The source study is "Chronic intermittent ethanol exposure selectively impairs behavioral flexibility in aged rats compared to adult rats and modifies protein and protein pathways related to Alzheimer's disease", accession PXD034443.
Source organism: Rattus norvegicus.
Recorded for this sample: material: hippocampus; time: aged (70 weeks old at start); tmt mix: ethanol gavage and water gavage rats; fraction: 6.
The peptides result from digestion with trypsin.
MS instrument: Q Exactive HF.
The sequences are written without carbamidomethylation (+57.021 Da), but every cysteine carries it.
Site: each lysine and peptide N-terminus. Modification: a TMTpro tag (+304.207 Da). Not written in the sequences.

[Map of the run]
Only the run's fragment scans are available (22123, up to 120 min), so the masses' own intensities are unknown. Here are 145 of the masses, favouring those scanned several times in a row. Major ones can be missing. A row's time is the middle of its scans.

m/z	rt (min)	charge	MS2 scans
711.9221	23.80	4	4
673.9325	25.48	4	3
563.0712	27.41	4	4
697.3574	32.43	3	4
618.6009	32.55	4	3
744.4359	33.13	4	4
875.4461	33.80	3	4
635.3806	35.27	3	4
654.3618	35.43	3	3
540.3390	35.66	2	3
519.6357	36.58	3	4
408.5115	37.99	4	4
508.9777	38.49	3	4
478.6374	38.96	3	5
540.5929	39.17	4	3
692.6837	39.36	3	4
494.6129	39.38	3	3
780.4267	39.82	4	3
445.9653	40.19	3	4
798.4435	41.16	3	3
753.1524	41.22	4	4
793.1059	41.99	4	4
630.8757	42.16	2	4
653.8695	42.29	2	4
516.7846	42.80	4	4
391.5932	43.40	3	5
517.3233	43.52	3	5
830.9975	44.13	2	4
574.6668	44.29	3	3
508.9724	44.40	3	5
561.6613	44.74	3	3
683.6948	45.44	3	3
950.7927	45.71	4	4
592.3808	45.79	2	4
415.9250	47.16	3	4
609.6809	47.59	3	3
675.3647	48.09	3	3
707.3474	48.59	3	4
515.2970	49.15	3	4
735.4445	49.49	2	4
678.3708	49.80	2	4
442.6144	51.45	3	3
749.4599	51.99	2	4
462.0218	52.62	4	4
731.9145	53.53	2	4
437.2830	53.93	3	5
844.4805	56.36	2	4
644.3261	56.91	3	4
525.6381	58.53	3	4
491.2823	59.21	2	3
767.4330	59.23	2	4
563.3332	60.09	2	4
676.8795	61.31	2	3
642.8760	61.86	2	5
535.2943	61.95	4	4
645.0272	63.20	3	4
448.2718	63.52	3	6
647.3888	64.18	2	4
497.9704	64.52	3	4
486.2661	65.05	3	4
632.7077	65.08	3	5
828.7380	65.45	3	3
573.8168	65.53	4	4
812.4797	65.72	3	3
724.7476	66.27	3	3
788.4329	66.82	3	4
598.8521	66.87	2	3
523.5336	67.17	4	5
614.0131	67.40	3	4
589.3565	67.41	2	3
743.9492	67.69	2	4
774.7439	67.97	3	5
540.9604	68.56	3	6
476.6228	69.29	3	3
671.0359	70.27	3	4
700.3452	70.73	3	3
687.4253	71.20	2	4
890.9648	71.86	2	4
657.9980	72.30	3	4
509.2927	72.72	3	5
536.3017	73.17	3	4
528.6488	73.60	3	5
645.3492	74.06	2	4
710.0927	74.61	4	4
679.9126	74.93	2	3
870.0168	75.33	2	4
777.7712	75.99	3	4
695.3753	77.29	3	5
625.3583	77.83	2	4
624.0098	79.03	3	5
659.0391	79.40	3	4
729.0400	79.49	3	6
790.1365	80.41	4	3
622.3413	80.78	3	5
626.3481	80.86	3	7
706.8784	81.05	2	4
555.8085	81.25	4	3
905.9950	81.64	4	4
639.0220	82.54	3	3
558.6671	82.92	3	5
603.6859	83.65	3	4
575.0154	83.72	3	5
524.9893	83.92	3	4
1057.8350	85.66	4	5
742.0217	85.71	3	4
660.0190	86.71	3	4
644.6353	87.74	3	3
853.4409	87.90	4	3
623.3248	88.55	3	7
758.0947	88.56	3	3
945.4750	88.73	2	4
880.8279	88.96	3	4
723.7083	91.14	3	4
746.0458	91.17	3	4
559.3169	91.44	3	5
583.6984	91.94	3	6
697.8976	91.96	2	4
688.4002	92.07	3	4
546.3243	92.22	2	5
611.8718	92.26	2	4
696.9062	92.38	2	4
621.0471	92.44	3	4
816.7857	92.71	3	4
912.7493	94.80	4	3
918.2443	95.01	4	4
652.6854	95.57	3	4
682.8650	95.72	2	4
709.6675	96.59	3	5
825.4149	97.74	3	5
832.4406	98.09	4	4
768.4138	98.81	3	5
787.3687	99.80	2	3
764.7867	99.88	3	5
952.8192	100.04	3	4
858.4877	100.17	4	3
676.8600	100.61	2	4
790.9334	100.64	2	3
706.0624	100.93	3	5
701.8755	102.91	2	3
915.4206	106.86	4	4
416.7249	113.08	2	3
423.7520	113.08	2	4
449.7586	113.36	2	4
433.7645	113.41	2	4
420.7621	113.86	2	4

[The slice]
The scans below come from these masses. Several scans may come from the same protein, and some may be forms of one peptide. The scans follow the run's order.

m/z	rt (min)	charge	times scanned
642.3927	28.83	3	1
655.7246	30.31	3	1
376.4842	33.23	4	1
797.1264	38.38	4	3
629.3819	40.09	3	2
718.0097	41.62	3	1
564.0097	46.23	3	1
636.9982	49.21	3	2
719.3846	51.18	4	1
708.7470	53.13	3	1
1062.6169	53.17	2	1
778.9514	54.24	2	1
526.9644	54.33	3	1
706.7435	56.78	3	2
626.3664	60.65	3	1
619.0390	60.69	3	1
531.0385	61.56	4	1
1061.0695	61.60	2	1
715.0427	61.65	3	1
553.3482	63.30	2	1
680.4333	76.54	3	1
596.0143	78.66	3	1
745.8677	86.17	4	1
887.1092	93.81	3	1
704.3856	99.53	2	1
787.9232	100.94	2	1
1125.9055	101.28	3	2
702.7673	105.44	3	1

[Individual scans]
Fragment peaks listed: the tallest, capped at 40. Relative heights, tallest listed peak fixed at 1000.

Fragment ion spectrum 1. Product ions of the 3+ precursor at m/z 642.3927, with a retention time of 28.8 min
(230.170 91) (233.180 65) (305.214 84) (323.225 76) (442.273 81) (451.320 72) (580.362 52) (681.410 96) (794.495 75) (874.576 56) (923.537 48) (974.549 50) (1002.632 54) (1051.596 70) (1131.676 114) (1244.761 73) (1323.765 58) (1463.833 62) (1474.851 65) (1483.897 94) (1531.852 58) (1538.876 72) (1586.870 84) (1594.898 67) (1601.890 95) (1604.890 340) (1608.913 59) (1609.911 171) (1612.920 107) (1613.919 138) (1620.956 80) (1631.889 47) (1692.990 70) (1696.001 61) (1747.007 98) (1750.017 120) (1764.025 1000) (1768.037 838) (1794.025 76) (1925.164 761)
Fragment annotation:
mz,ion
305.214,tag ion
442.273,b1
451.320,y1
580.362,y2
681.410,y3
794.495,y4
874.576,b2
923.537,y5
1002.632,b3
1051.596,y6
1131.676,b4
1244.761,b5
1474.851,b7
1483.897,y7
1925.164,precursor
Rank 1: HKQELTEK
Confidence: confident
From: Rho-associated protein kinase 2 (Rock2, Q62868)

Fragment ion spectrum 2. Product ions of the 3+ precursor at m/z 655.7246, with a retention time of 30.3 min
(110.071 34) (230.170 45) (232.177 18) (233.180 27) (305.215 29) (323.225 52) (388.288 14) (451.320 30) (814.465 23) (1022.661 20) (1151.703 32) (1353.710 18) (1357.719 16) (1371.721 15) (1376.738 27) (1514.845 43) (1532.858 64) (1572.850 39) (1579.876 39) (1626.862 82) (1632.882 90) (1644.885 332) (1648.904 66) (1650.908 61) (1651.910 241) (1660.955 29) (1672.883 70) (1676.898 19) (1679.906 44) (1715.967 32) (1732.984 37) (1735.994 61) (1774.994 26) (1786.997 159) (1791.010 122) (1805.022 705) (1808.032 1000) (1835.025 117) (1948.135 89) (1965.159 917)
Fragment annotation:
mz,ion
305.215,tag ion
451.320,y1
814.465,y4
1022.661,b3
1151.703,b4
1514.845,b7
1965.159,precursor
Rank 1: RKEEFSEK
Confidence: fairly confident
From: Early endosome antigen 1 (Eea1, A0A8I6AIN6)

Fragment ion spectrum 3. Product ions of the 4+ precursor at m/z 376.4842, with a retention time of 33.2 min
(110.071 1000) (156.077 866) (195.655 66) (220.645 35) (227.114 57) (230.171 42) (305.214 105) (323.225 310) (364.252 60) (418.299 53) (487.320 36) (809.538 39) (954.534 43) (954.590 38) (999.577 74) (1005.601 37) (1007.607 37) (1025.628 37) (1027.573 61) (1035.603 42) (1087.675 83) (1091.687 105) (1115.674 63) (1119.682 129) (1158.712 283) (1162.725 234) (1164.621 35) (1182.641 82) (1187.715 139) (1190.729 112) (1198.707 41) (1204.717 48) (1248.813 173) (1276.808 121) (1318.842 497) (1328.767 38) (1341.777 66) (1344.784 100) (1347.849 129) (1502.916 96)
Fragment annotation: no ion series assigned
Rank 1: unassigned

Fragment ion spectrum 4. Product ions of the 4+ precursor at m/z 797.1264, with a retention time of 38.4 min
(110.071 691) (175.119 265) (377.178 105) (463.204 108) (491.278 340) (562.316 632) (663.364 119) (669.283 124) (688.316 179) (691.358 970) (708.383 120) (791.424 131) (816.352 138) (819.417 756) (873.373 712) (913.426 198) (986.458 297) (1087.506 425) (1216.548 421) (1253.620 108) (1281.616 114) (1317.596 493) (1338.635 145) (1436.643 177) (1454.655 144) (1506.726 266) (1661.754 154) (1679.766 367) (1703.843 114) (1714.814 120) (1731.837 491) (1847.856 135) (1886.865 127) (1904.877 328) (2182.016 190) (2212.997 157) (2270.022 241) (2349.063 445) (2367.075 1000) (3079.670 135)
Fragment annotation:
mz,ion
110.071,imm. H
175.119,y1
377.178,y3
463.204,internal-PGGGGH
491.278,b2
562.316,b3
663.364,a4
669.283,y5
691.358,b4
791.424,a5
816.352,y6
819.417,b5
873.373,y7
986.458,y8
1087.506,y9
1216.548,y10
1253.620,a11
1281.616,b11
1317.596,y11
1338.635,b12
1436.643,y12-H2O
1454.655,y12
1506.726,b14
1661.754,y14-H2O
1679.766,y14
1703.843,a16
1714.814,b16-NH3
1731.837,b16
1847.856,y16
1886.865,y17-H2O
1904.877,y17
2182.016,b20-H2O
2212.997,y21
2270.022,y22
2349.063,y23-H2O
2367.075,y23
Rank 1: GEAEQPGGGGHGPAPQHTETLGFYESDR
Confidence: confident
From: Transmembrane anterior posterior transformation 1 (Tapt1, A0A8I6A632)

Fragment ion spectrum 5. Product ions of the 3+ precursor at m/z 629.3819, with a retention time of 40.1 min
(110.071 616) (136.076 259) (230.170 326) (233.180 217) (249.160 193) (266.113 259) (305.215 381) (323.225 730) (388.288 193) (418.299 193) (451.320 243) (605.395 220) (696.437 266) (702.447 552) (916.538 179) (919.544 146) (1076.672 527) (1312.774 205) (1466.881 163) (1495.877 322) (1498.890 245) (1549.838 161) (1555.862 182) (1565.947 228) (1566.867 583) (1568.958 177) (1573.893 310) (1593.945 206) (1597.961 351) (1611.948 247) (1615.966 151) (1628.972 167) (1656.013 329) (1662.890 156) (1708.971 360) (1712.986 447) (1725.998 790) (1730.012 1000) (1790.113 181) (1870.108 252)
Fragment annotation: no ion series assigned
Rank 1: not identified

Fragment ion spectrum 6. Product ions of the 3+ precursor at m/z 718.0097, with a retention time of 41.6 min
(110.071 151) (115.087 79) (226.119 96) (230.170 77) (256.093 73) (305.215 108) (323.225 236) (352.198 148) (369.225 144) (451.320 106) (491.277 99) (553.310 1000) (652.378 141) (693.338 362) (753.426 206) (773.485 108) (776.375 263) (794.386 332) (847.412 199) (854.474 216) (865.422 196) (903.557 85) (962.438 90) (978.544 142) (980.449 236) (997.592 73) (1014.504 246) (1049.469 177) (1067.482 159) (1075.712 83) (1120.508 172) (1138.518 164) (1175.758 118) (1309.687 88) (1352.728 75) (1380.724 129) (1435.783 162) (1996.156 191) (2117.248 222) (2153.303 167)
Fragment annotation:
mz,ion
305.215,tag ion
352.198,y3-NH3
369.225,y3
491.277,b2
553.310,y5
652.378,y6
693.338,b4
753.426,y7
776.375,b5-H2O
794.386,b5
847.412,b6-H2O
854.474,y8
865.422,b6
962.438,b7-H2O
980.449,b7
1014.504,y9
1049.469,b8-H2O
1067.482,b8
1120.508,b9-H2O
1138.518,b9
Rank 1: ADSDTADSACTTVPSPPR
Confidence: confident
From: Ephrin type-B receptor 3 (Ephb3, D3ZH39)

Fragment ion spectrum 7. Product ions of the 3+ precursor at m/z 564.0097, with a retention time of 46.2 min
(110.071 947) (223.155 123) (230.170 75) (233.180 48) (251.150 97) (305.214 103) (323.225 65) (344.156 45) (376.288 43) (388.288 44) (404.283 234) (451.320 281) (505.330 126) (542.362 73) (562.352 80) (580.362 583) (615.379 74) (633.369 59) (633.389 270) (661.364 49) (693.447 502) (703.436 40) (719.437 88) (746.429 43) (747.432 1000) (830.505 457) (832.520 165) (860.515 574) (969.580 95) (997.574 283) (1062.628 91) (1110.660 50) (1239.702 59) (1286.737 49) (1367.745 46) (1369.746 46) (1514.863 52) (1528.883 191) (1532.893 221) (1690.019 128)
Fragment annotation:
mz,ion
110.071,imm. H
223.155,internal-IH-CO
251.150,internal-IH
305.214,tag ion
344.156,internal-TQN
376.288,a1
404.283,b1
451.320,y1
505.330,b2
562.352,y2-H2O
580.362,y2
615.379,b3-H2O
633.389,b3
693.447,y3
719.437,a4
747.432,b4
830.505,y4
832.520,a5
860.515,b5
969.580,a6
997.574,b6
1110.660,b7
1239.702,b8
1286.737,y8
1690.019,precursor
Rank 1: VTQNIHIEK
Confidence: confident
From: TIAM Rac1 associated GEF 1 (Tiam1, A0ABK0LCY7)

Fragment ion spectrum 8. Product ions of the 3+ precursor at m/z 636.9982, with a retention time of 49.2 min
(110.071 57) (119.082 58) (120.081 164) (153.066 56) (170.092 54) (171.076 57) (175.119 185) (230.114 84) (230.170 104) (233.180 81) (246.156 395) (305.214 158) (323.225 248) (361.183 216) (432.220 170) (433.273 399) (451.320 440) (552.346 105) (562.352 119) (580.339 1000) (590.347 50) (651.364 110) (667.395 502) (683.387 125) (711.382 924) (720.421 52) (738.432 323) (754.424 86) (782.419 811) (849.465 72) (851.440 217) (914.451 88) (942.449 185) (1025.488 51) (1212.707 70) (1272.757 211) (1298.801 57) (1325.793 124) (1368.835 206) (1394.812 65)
Fragment annotation:
mz,ion
120.081,imm. F
230.114,internal-TQ
305.214,tag ion
433.273,b1
451.320,y1
552.346,a2
562.352,y2-H2O
580.339,b2
667.395,y3
683.387,a3
711.382,b3
720.421,y4-H2O
738.432,y4
754.424,a4
782.419,b4
849.465,y5-NH3
914.451,a5
942.449,b5
1025.488,b6-H2O
Rank 1: QFMACTQASEK
Confidence: confident
From: DCN1-like protein (Dcun1d2, A0A0U1RRP2)

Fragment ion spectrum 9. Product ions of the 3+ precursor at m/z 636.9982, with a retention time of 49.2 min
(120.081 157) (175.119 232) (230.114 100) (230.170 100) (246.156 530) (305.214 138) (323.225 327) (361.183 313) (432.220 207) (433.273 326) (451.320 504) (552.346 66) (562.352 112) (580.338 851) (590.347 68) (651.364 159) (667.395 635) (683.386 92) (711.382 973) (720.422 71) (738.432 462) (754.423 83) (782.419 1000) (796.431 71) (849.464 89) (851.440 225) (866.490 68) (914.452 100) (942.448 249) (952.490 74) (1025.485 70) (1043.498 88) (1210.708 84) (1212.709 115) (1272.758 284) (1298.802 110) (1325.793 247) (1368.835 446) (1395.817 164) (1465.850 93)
Same precursor as scan 8 and at about the same time. Shared peaks include that scan's b1, b2, b3, b4, b5, y1, y3 and y4.
Fragment annotation:
mz,ion
120.081,imm. F
230.114,internal-TQ
305.214,tag ion
433.273,b1
451.320,y1
552.346,a2
562.352,y2-H2O
580.338,b2
667.395,y3
683.386,a3
711.382,b3
720.422,y4-H2O
738.432,y4
754.423,a4
782.419,b4
849.464,y5-NH3
866.490,y5
914.452,a5
942.448,b5
1025.485,b6-H2O
1043.498,b6
Rank 1: QFMACTQASEK
Confidence: confident
From: DCN1-like protein (Dcun1d2, A0A0U1RRP2)

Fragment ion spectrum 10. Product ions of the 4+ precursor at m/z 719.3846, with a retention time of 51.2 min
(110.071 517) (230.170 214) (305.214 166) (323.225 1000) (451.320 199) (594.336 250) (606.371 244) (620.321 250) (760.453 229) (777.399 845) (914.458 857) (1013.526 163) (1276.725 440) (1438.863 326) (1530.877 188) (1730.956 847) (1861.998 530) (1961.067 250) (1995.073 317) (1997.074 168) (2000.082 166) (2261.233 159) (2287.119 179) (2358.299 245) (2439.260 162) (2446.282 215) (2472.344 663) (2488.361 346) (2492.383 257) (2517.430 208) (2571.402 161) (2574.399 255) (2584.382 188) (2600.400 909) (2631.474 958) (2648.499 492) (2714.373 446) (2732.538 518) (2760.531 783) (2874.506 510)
Fragment annotation: no ion series assigned
Rank 1: no reliable match

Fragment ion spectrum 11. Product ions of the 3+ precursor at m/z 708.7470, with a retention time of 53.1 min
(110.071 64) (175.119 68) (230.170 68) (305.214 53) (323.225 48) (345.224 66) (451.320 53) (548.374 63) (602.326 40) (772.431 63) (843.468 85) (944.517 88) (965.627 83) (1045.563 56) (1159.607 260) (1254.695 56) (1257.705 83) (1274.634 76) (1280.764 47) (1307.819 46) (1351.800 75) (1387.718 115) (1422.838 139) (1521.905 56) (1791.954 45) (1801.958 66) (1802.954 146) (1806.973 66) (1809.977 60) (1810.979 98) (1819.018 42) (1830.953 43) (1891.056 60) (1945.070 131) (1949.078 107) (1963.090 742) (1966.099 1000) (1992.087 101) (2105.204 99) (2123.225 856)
Fragment annotation:
mz,ion
175.119,y1
305.214,tag ion
345.224,y3
602.326,y5
772.431,y7
843.468,y8
944.517,y9
965.627,b3
1045.563,y10
1159.607,y11
1274.634,y12
1387.718,y13
Rank 1: KLDNTTAAVQELGR
Confidence: confident
From: Early endosome antigen 1 (Eea1, A0A8I6AIN6)

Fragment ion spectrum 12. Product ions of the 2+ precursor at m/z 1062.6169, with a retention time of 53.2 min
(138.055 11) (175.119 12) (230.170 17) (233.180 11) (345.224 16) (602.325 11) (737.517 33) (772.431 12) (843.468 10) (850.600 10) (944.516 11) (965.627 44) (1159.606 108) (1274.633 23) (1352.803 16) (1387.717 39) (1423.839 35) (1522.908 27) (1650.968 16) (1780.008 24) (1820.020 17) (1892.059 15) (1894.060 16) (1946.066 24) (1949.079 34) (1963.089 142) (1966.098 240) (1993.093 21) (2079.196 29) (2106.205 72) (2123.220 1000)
Same neutral mass as scan 11, in a different charge state and at about the same time. The peaks in common include that scan's y3, y5, y7, y8, y9, y11, y12 and y13.
Fragment annotation:
mz,ion
175.119,y1
345.224,y3
602.325,y5
737.517,b1
772.431,y7
843.468,y8
850.600,b2
944.516,y9
965.627,b3
1159.606,y11
1274.633,y12
1352.803,b7
1387.717,y13
1423.839,b8
1522.908,b9
1650.968,b10
1780.008,b11
Rank 1: KLDNTTAAVQELGR
Confidence: confident
From: Early endosome antigen 1 (Eea1, A0A8I6AIN6)

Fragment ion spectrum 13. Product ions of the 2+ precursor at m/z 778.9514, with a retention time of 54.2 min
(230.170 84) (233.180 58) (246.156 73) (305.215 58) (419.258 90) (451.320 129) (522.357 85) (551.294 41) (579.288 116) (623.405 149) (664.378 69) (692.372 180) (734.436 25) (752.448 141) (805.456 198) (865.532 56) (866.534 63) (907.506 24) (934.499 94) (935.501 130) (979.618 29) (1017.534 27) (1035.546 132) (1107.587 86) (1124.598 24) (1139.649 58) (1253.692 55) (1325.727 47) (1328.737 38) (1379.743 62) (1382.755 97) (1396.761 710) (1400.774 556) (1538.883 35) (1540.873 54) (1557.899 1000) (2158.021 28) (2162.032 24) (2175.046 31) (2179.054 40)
Fragment annotation:
mz,ion
305.215,tag ion
419.258,b1
451.320,y1
522.357,y2
551.294,a2
579.288,b2
623.405,y3
664.378,a3
692.372,b3
734.436,y4-H2O
752.448,y4
805.456,b4
865.532,y5
934.499,b5
1017.534,b6-H2O
1035.546,b6
Rank 1: NCLLETAK
Confidence: confident
From: Rho-associated protein kinase 2 (Rock2, Q62868)

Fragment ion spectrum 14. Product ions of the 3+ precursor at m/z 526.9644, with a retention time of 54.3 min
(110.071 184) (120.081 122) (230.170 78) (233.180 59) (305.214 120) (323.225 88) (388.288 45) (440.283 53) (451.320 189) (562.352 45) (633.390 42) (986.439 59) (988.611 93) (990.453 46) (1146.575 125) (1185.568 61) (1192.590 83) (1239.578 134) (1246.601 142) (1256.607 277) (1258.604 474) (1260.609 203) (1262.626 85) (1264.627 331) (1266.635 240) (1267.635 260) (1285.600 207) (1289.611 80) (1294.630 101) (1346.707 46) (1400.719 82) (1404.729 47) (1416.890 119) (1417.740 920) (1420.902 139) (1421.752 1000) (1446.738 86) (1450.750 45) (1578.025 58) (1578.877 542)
Fragment annotation: no ion series assigned
Rank 1: no reliable match

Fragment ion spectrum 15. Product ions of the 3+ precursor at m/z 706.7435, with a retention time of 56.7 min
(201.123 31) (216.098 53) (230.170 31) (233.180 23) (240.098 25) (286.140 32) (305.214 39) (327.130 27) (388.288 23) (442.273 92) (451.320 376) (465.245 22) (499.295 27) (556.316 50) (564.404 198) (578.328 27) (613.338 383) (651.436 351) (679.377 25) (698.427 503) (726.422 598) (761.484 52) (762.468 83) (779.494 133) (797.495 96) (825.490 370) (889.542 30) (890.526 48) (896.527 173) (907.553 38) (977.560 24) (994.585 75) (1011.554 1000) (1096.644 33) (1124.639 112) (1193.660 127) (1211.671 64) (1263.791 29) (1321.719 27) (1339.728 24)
Fragment annotation:
mz,ion
201.123,internal-LS
216.098,internal-SQ
286.140,internal-VAD
305.214,tag ion
442.273,b1
451.320,y1
499.295,b2
556.316,b3
564.404,y2
613.338,b4
651.436,y3
698.427,a5
726.422,b5
761.484,y4-H2O
762.468,y4-NH3
779.494,y4
797.495,a6
825.490,b6
889.542,y5-H2O
890.526,y5-NH3
896.527,b7
907.553,y5
977.560,y6-NH3
994.585,y6
1011.554,b8
1096.644,a9
1124.639,b9
1193.660,b10-H2O
1211.671,b10
1321.719,b11-H2O
1339.728,b11
Rank 1: HGGGIVADLSQQSLK
Confidence: confident
From: Protein phosphatase 1 regulatory subunit 7 (Ppp1r7, Q5HZV9)

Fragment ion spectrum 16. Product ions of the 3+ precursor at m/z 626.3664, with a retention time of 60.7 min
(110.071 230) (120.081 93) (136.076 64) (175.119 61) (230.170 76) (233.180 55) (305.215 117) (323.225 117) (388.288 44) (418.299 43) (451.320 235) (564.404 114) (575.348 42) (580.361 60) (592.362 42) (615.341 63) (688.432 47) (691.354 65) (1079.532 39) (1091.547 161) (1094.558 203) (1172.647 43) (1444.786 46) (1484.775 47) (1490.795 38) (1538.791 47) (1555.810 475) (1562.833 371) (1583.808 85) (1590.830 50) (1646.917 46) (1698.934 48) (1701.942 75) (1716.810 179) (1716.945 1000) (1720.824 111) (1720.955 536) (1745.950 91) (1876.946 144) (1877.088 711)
Fragment annotation:
mz,ion
305.215,tag ion
451.320,y1
592.362,b3
1172.647,y8
1877.088,precursor
Rank 1: TSVIVTSPESVK with a sodium ion in place of a proton (+21.982 Da) (unlocalised)
Confidence: doubtful
From: Cytochrome P450, family 46, subfamily a, polypeptide 1 (Cyp46a1, A0ABK0LFA2), if the peptide is right

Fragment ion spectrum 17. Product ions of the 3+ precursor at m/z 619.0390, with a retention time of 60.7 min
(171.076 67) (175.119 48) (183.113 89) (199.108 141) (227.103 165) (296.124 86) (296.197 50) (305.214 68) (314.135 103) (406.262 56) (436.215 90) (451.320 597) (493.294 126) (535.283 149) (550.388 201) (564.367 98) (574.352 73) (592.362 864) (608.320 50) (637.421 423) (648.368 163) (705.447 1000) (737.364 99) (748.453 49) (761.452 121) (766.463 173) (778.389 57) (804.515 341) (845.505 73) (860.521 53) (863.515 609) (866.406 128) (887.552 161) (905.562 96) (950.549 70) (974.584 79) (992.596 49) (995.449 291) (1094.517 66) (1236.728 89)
Fragment annotation:
mz,ion
199.108,internal-PE-CO
227.103,internal-PE
296.124,internal-SPE-H2O
305.214,tag ion
314.135,internal-SPE
406.262,b1
451.320,y1
493.294,b2
550.388,y2
564.367,a3
574.352,b3-H2O
592.362,b3
637.421,y3
705.447,b4
748.453,y4-H2O
766.463,y4
804.515,b5
845.505,y5-H2O
863.515,y5
887.552,b6-H2O
905.562,b6
950.549,y6
974.584,b7-H2O
992.596,b7
Rank 1: TSVIVTSPESVK
Confidence: confident
From: Cytochrome P450, family 46, subfamily a, polypeptide 1 (Cyp46a1, A0ABK0LFA2)
Likely interfering peptide: SESEEEVLLVSSSR, charge 3, m/z 618.99; its peaks: y1 175.119, y4 436.215, y5 535.283, b3 608.320, y6 648.368, b4 737.364, y7 761.452, y8 860.521, b5 866.406, b6 995.449, b7 1094.517

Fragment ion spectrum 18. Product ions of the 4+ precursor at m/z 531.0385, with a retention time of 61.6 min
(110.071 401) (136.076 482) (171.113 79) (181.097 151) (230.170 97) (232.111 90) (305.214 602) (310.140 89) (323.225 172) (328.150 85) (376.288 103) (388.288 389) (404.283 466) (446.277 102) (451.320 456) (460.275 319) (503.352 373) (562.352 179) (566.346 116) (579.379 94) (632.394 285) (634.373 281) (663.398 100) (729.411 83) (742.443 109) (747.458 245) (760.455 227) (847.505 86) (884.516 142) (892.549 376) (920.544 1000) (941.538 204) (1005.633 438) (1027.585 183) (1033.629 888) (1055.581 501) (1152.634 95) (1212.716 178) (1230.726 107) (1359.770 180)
Fragment annotation:
mz,ion
136.076,imm. Y
305.214,tag ion
376.288,a1
404.283,b1
451.320,y1
503.352,b2
562.352,y2-NH3
579.379,y2
632.394,b3
742.443,y3
760.455,b4
Rank 1: VVEQMCVTQYQK
Confidence: confident
From: Major prion protein (Prnp, P13852)
Likely interfering peptide: LTDIHGNPLQYDK, charge 4, m/z 531.30; its peaks: y2 566.346, b3 634.373, y3 729.411, b4 747.458, b5 884.516, b6 941.538, b7 1055.581, b8 1152.634

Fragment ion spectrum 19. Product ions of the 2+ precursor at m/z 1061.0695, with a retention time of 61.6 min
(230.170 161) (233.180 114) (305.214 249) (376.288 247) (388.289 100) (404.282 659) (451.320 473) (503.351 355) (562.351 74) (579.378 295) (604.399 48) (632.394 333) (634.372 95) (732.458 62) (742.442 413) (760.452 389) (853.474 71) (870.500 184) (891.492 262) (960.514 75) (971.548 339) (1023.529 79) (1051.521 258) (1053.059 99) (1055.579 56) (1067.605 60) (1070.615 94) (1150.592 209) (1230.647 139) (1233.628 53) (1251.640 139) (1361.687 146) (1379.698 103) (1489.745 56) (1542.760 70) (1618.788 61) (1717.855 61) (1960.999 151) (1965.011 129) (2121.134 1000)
The same neutral mass as scan 18, in a different charge state and at about the same time. Shared peaks include that scan's b1, b2, b3, b4, y1, y2 and y3.
Fragment annotation:
mz,ion
305.214,tag ion
376.288,a1
404.282,b1
451.320,y1
503.351,b2
562.351,y2-NH3
579.378,y2
604.399,a3
632.394,b3
732.458,a4
742.442,y3
760.452,b4
853.474,y4-NH3
870.500,y4
891.492,b5
971.548,y5
1023.529,a6
1051.521,b6
1070.615,y6
1150.592,b7
1230.647,y7
1233.628,b8-H2O
1251.640,b8
1361.687,y8
1379.698,b9
1489.745,y9
1542.760,b10
1618.788,y10
1717.855,y11
2121.134,precursor
Rank 1: VVEQMCVTQYQK
Confidence: confident
From: Major prion protein (Prnp, P13852)

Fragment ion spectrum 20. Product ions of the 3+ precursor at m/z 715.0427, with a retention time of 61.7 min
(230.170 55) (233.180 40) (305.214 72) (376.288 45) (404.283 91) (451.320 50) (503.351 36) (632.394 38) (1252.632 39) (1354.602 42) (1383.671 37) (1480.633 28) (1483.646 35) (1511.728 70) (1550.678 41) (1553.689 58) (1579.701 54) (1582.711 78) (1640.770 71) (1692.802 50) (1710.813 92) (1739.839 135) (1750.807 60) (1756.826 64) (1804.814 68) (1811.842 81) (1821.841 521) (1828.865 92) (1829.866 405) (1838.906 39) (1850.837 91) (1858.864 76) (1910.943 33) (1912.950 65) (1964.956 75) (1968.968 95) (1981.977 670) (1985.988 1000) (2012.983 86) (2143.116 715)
Fragment annotation: no ion series assigned
Rank 1: no peptide assigned

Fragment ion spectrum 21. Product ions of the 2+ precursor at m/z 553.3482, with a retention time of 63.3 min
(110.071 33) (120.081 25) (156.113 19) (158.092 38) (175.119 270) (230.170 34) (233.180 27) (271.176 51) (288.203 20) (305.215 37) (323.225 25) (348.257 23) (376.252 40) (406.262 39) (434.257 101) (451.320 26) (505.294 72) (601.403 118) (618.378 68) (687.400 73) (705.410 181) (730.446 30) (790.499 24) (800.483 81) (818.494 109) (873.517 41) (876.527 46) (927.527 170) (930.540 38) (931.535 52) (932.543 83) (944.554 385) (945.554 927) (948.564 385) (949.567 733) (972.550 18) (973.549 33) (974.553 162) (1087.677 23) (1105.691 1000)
Fragment annotation:
mz,ion
158.092,y1-NH3
175.119,y1
271.176,y2-NH3
288.203,y2
305.215,tag ion
348.257,a1
376.252,b1
505.294,b2
601.403,y5
618.378,b3
687.400,b4-H2O
705.410,b4
730.446,y6
790.499,a5
800.483,b5-H2O
818.494,b5
1105.691,precursor
Rank 1: AELSLLR
Confidence: confident
From: Transmembrane anterior posterior transformation 1 (Tapt1, A0A8I6A632)

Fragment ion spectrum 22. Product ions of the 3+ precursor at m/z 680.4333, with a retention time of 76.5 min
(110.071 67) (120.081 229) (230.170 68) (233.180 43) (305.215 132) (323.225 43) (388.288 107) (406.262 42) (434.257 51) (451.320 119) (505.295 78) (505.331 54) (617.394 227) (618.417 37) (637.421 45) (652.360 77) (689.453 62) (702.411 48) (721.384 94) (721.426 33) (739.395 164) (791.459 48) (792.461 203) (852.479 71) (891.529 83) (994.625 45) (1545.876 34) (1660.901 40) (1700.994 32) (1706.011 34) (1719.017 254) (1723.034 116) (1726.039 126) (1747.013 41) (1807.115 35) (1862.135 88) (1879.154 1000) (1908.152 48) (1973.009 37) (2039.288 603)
Fragment annotation:
mz,ion
120.081,imm. F
305.215,tag ion
406.262,b1
451.320,y1
505.331,b2
618.417,b3
637.421,y3
689.453,b4
994.625,y6
2039.288,precursor
Rank 1: TVLAISRPFISVK
Confidence: fairly confident
From: Caytaxin (Atcay, Q1M168)

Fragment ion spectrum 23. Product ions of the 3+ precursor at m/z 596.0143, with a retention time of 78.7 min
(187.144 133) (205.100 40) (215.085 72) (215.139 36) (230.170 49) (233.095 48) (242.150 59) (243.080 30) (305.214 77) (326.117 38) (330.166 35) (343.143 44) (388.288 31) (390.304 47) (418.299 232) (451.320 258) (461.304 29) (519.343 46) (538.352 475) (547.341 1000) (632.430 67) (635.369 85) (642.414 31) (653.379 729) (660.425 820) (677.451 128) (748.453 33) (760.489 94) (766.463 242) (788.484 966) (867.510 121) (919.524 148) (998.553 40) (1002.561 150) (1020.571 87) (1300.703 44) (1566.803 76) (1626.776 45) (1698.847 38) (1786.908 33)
Fragment annotation:
mz,ion
187.144,internal-TL-CO
205.100,internal-MT-CO
215.085,internal-MT-H2O
215.139,internal-TL
233.095,internal-MT
242.150,internal-LQ
305.214,tag ion
330.166,internal-TLD
390.304,a1
418.299,b1
451.320,y1
519.343,a2
538.352,y2
547.341,b2
632.430,a3
635.369,y3-H2O
642.414,b3-H2O
653.379,y3
660.425,b3
748.453,y4-H2O
760.489,a4
766.463,y4
788.484,b4
867.510,y5
919.524,b5
998.553,y6
1002.561,b6-H2O
1020.571,b6
Rank 1: IELQMTLDSK
Confidence: confident
From: Rho-associated protein kinase 2 (Rock2, Q62868)

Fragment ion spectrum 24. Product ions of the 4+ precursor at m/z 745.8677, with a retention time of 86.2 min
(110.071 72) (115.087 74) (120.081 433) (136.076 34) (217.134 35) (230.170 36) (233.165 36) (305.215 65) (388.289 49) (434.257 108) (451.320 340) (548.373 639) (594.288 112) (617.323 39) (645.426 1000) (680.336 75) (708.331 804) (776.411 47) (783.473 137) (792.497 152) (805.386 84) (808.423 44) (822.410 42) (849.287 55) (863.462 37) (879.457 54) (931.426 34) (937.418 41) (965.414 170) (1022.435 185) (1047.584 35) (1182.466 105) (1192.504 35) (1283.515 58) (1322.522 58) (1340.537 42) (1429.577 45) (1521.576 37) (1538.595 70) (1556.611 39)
Fragment annotation:
mz,ion
120.081,imm. F
305.215,tag ion
434.257,b1
451.320,y1
548.373,y2
594.288,b2
645.426,y3
680.336,a3
708.331,b3
792.497,y4
805.386,b4
937.418,a5
965.414,b5
1022.435,b6
1182.466,b7
1283.515,b8
1322.522,b9-H2O
1340.537,b9
1538.595,b11-H2O
1556.611,b11
Rank 1: ECNPCGCTGSEVSSVFIFPPK
Confidence: confident
From: Ig gamma-2A chain C region (Igg-2a, P20760)

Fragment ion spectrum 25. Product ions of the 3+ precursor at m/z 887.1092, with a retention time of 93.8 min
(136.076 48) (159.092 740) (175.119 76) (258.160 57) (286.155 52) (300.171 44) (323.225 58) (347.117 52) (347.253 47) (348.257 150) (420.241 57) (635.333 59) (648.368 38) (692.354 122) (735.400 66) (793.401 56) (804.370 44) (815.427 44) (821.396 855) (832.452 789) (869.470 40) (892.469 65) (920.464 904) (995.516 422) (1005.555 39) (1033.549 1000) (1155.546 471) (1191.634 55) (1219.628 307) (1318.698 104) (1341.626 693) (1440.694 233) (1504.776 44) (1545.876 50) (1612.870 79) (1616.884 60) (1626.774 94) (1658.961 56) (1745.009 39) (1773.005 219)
Fragment annotation:
mz,ion
136.076,imm. Y
159.092,imm. W
175.119,y1
258.160,internal-WV-CO
286.155,internal-WV
300.171,internal-LW
347.117,internal-WC
420.241,b1
635.333,b3
648.368,y6
692.354,b4
735.400,y7
793.401,a5
804.370,b5-NH3
815.427,y8-NH3
821.396,b5
832.452,y8
892.469,a6
920.464,b6
995.516,y9
1005.555,a7
1033.549,b7
1155.546,y10
1191.634,a8
1219.628,b8
1318.698,b9
1341.626,y11
1440.694,y12
1504.776,b10
1626.774,y13
Rank 1: DTNGEVLWVWCYPSTTASLR
Confidence: confident
From: DENN domain containing 10 (Dennd10, A0ABK0LUV8)

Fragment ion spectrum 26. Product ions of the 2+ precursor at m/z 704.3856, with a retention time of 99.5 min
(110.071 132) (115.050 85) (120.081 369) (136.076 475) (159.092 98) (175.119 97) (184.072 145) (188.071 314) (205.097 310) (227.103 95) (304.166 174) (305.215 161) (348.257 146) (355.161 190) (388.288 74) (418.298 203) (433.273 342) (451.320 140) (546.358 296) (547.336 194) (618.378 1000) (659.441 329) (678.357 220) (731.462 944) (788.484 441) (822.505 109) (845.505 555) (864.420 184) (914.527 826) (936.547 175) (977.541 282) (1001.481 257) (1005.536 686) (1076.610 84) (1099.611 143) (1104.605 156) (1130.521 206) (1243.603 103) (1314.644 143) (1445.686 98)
Fragment annotation:
mz,ion
115.050,internal-GG
159.092,imm. W
205.097,y1
304.166,y2
305.215,tag ion
418.298,b1
547.336,b2
618.378,b3
731.462,b4
788.484,b5
845.505,b6
977.541,a7
1005.536,b7
1076.610,a8
1104.605,b8
Rank 1: IEALGGCVVW
Confidence: confident
From: Protein phosphatase 1E (Ppm1e, Q80Z30)

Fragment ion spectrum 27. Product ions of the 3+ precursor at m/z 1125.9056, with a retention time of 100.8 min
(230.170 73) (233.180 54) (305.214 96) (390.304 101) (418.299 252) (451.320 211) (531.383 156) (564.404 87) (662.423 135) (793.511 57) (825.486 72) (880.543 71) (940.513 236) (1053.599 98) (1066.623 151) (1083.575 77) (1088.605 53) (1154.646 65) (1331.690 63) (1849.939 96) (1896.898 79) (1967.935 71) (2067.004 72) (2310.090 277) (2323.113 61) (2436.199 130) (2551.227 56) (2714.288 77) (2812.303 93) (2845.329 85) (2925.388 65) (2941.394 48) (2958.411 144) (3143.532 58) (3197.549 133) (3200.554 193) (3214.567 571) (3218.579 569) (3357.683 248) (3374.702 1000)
Fragment annotation: no ion series assigned
Rank 1: none found

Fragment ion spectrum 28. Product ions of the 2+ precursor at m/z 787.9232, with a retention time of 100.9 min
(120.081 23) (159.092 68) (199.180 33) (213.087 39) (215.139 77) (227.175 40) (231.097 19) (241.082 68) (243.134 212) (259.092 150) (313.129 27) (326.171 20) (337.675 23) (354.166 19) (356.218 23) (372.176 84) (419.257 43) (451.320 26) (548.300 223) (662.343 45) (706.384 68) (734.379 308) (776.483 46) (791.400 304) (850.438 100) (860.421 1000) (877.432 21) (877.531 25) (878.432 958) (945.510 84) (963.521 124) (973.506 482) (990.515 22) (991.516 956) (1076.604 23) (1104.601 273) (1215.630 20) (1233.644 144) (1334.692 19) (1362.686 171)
Fragment annotation: no ion series assigned
Rank 1: no peptide assigned

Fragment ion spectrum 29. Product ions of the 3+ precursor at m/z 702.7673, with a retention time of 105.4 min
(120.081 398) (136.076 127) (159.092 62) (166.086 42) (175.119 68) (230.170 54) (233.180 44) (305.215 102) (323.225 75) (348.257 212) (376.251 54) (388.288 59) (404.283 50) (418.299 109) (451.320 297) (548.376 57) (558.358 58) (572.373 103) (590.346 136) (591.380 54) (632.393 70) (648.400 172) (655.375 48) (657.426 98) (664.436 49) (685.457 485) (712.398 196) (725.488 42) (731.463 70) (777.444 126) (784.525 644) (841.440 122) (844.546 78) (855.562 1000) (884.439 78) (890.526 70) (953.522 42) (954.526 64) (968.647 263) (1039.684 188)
Fragment annotation:
mz,ion
305.215,tag ion
348.257,a1
376.251,b1
451.320,y1
572.373,b3
591.380,y3-CH4SO
648.400,y4-CH4SO
655.375,y3
685.457,b4
712.398,y4
777.444,y5-CH4SO
784.525,b5
841.440,y5
855.562,b6
890.526,y6-CH4SO
954.526,y6
968.647,b7
1039.684,b8
Rank 1: APVLVALALIEGGM[Oxidation]K
Confidence: confident
From: Protein tyrosine phosphatase type IVA 1 (Ptp4a1, Q78EG7)

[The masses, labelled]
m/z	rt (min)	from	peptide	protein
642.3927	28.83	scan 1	HKQELTEK	Rock2
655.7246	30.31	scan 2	RKEEFSEK	Eea1
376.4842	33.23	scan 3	unknown	-
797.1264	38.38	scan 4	GEAEQPGGGGHGPAPQHTETLGFYESDR	Tapt1
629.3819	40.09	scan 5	unknown	-
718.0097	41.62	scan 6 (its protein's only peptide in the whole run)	ADSDTADSACTTVPSPPR	Ephb3 (rests on one peptide)
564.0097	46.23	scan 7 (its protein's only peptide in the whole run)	VTQNIHIEK	Tiam1 (rests on one peptide)
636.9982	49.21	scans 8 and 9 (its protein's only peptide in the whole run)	QFMACTQASEK	Dcun1d2 (rests on one peptide)
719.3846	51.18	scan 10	unknown	-
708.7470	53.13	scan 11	KLDNTTAAVQELGR	Eea1
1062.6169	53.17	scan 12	KLDNTTAAVQELGR	Eea1
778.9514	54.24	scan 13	NCLLETAK	Rock2
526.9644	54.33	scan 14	unknown	-
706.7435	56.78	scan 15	HGGGIVADLSQQSLK	Ppp1r7
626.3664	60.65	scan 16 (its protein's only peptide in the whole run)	TSVIVTSPESVK with a sodium ion in place of a proton (+21.982 Da); the site is not settled (only a guess)	Cyp46a1, if the peptide is right (rests on one peptide)
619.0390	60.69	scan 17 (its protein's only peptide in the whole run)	TSVIVTSPESVK	Cyp46a1 (rests on one peptide)
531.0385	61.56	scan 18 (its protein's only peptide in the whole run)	VVEQMCVTQYQK	Prnp (rests on one peptide)
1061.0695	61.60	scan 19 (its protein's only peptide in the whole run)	VVEQMCVTQYQK	Prnp (rests on one peptide)
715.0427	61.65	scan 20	unknown	-
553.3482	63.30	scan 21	AELSLLR	Tapt1
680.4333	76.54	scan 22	TVLAISRPFISVK	Atcay
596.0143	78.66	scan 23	IELQMTLDSK	Rock2
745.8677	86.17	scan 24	ECNPCGCTGSEVSSVFIFPPK	Igg-2a
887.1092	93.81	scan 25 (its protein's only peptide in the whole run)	DTNGEVLWVWCYPSTTASLR	Dennd10 (rests on one peptide)
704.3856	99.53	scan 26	IEALGGCVVW	Ppm1e
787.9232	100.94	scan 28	unknown	-
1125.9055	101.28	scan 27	unknown	-
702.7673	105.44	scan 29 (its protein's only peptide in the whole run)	APVLVALALIEGGM[Oxidation]K	Ptp4a1 (rests on one peptide)

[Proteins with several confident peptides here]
- Scans 1, 13 and 23: 3 peptides of Rho-associated protein kinase 2 (Rock2, Q62868). These scans cover residues 606-613, 957-964 and 1103-1112 of its 1388 residues.
- Scans 2, 11 and 12: 2 peptides of Early endosome antigen 1 (Eea1, A0A8I6AIN6). These scans cover residues 1354-1361 and 1466-1479 of its 1558 residues.
- Scans 4 and 21: 2 peptides of Transmembrane anterior posterior transformation 1 (Tapt1, A0A8I6A632). These scans cover residues 192-219 and 228-234 of its 729 residues.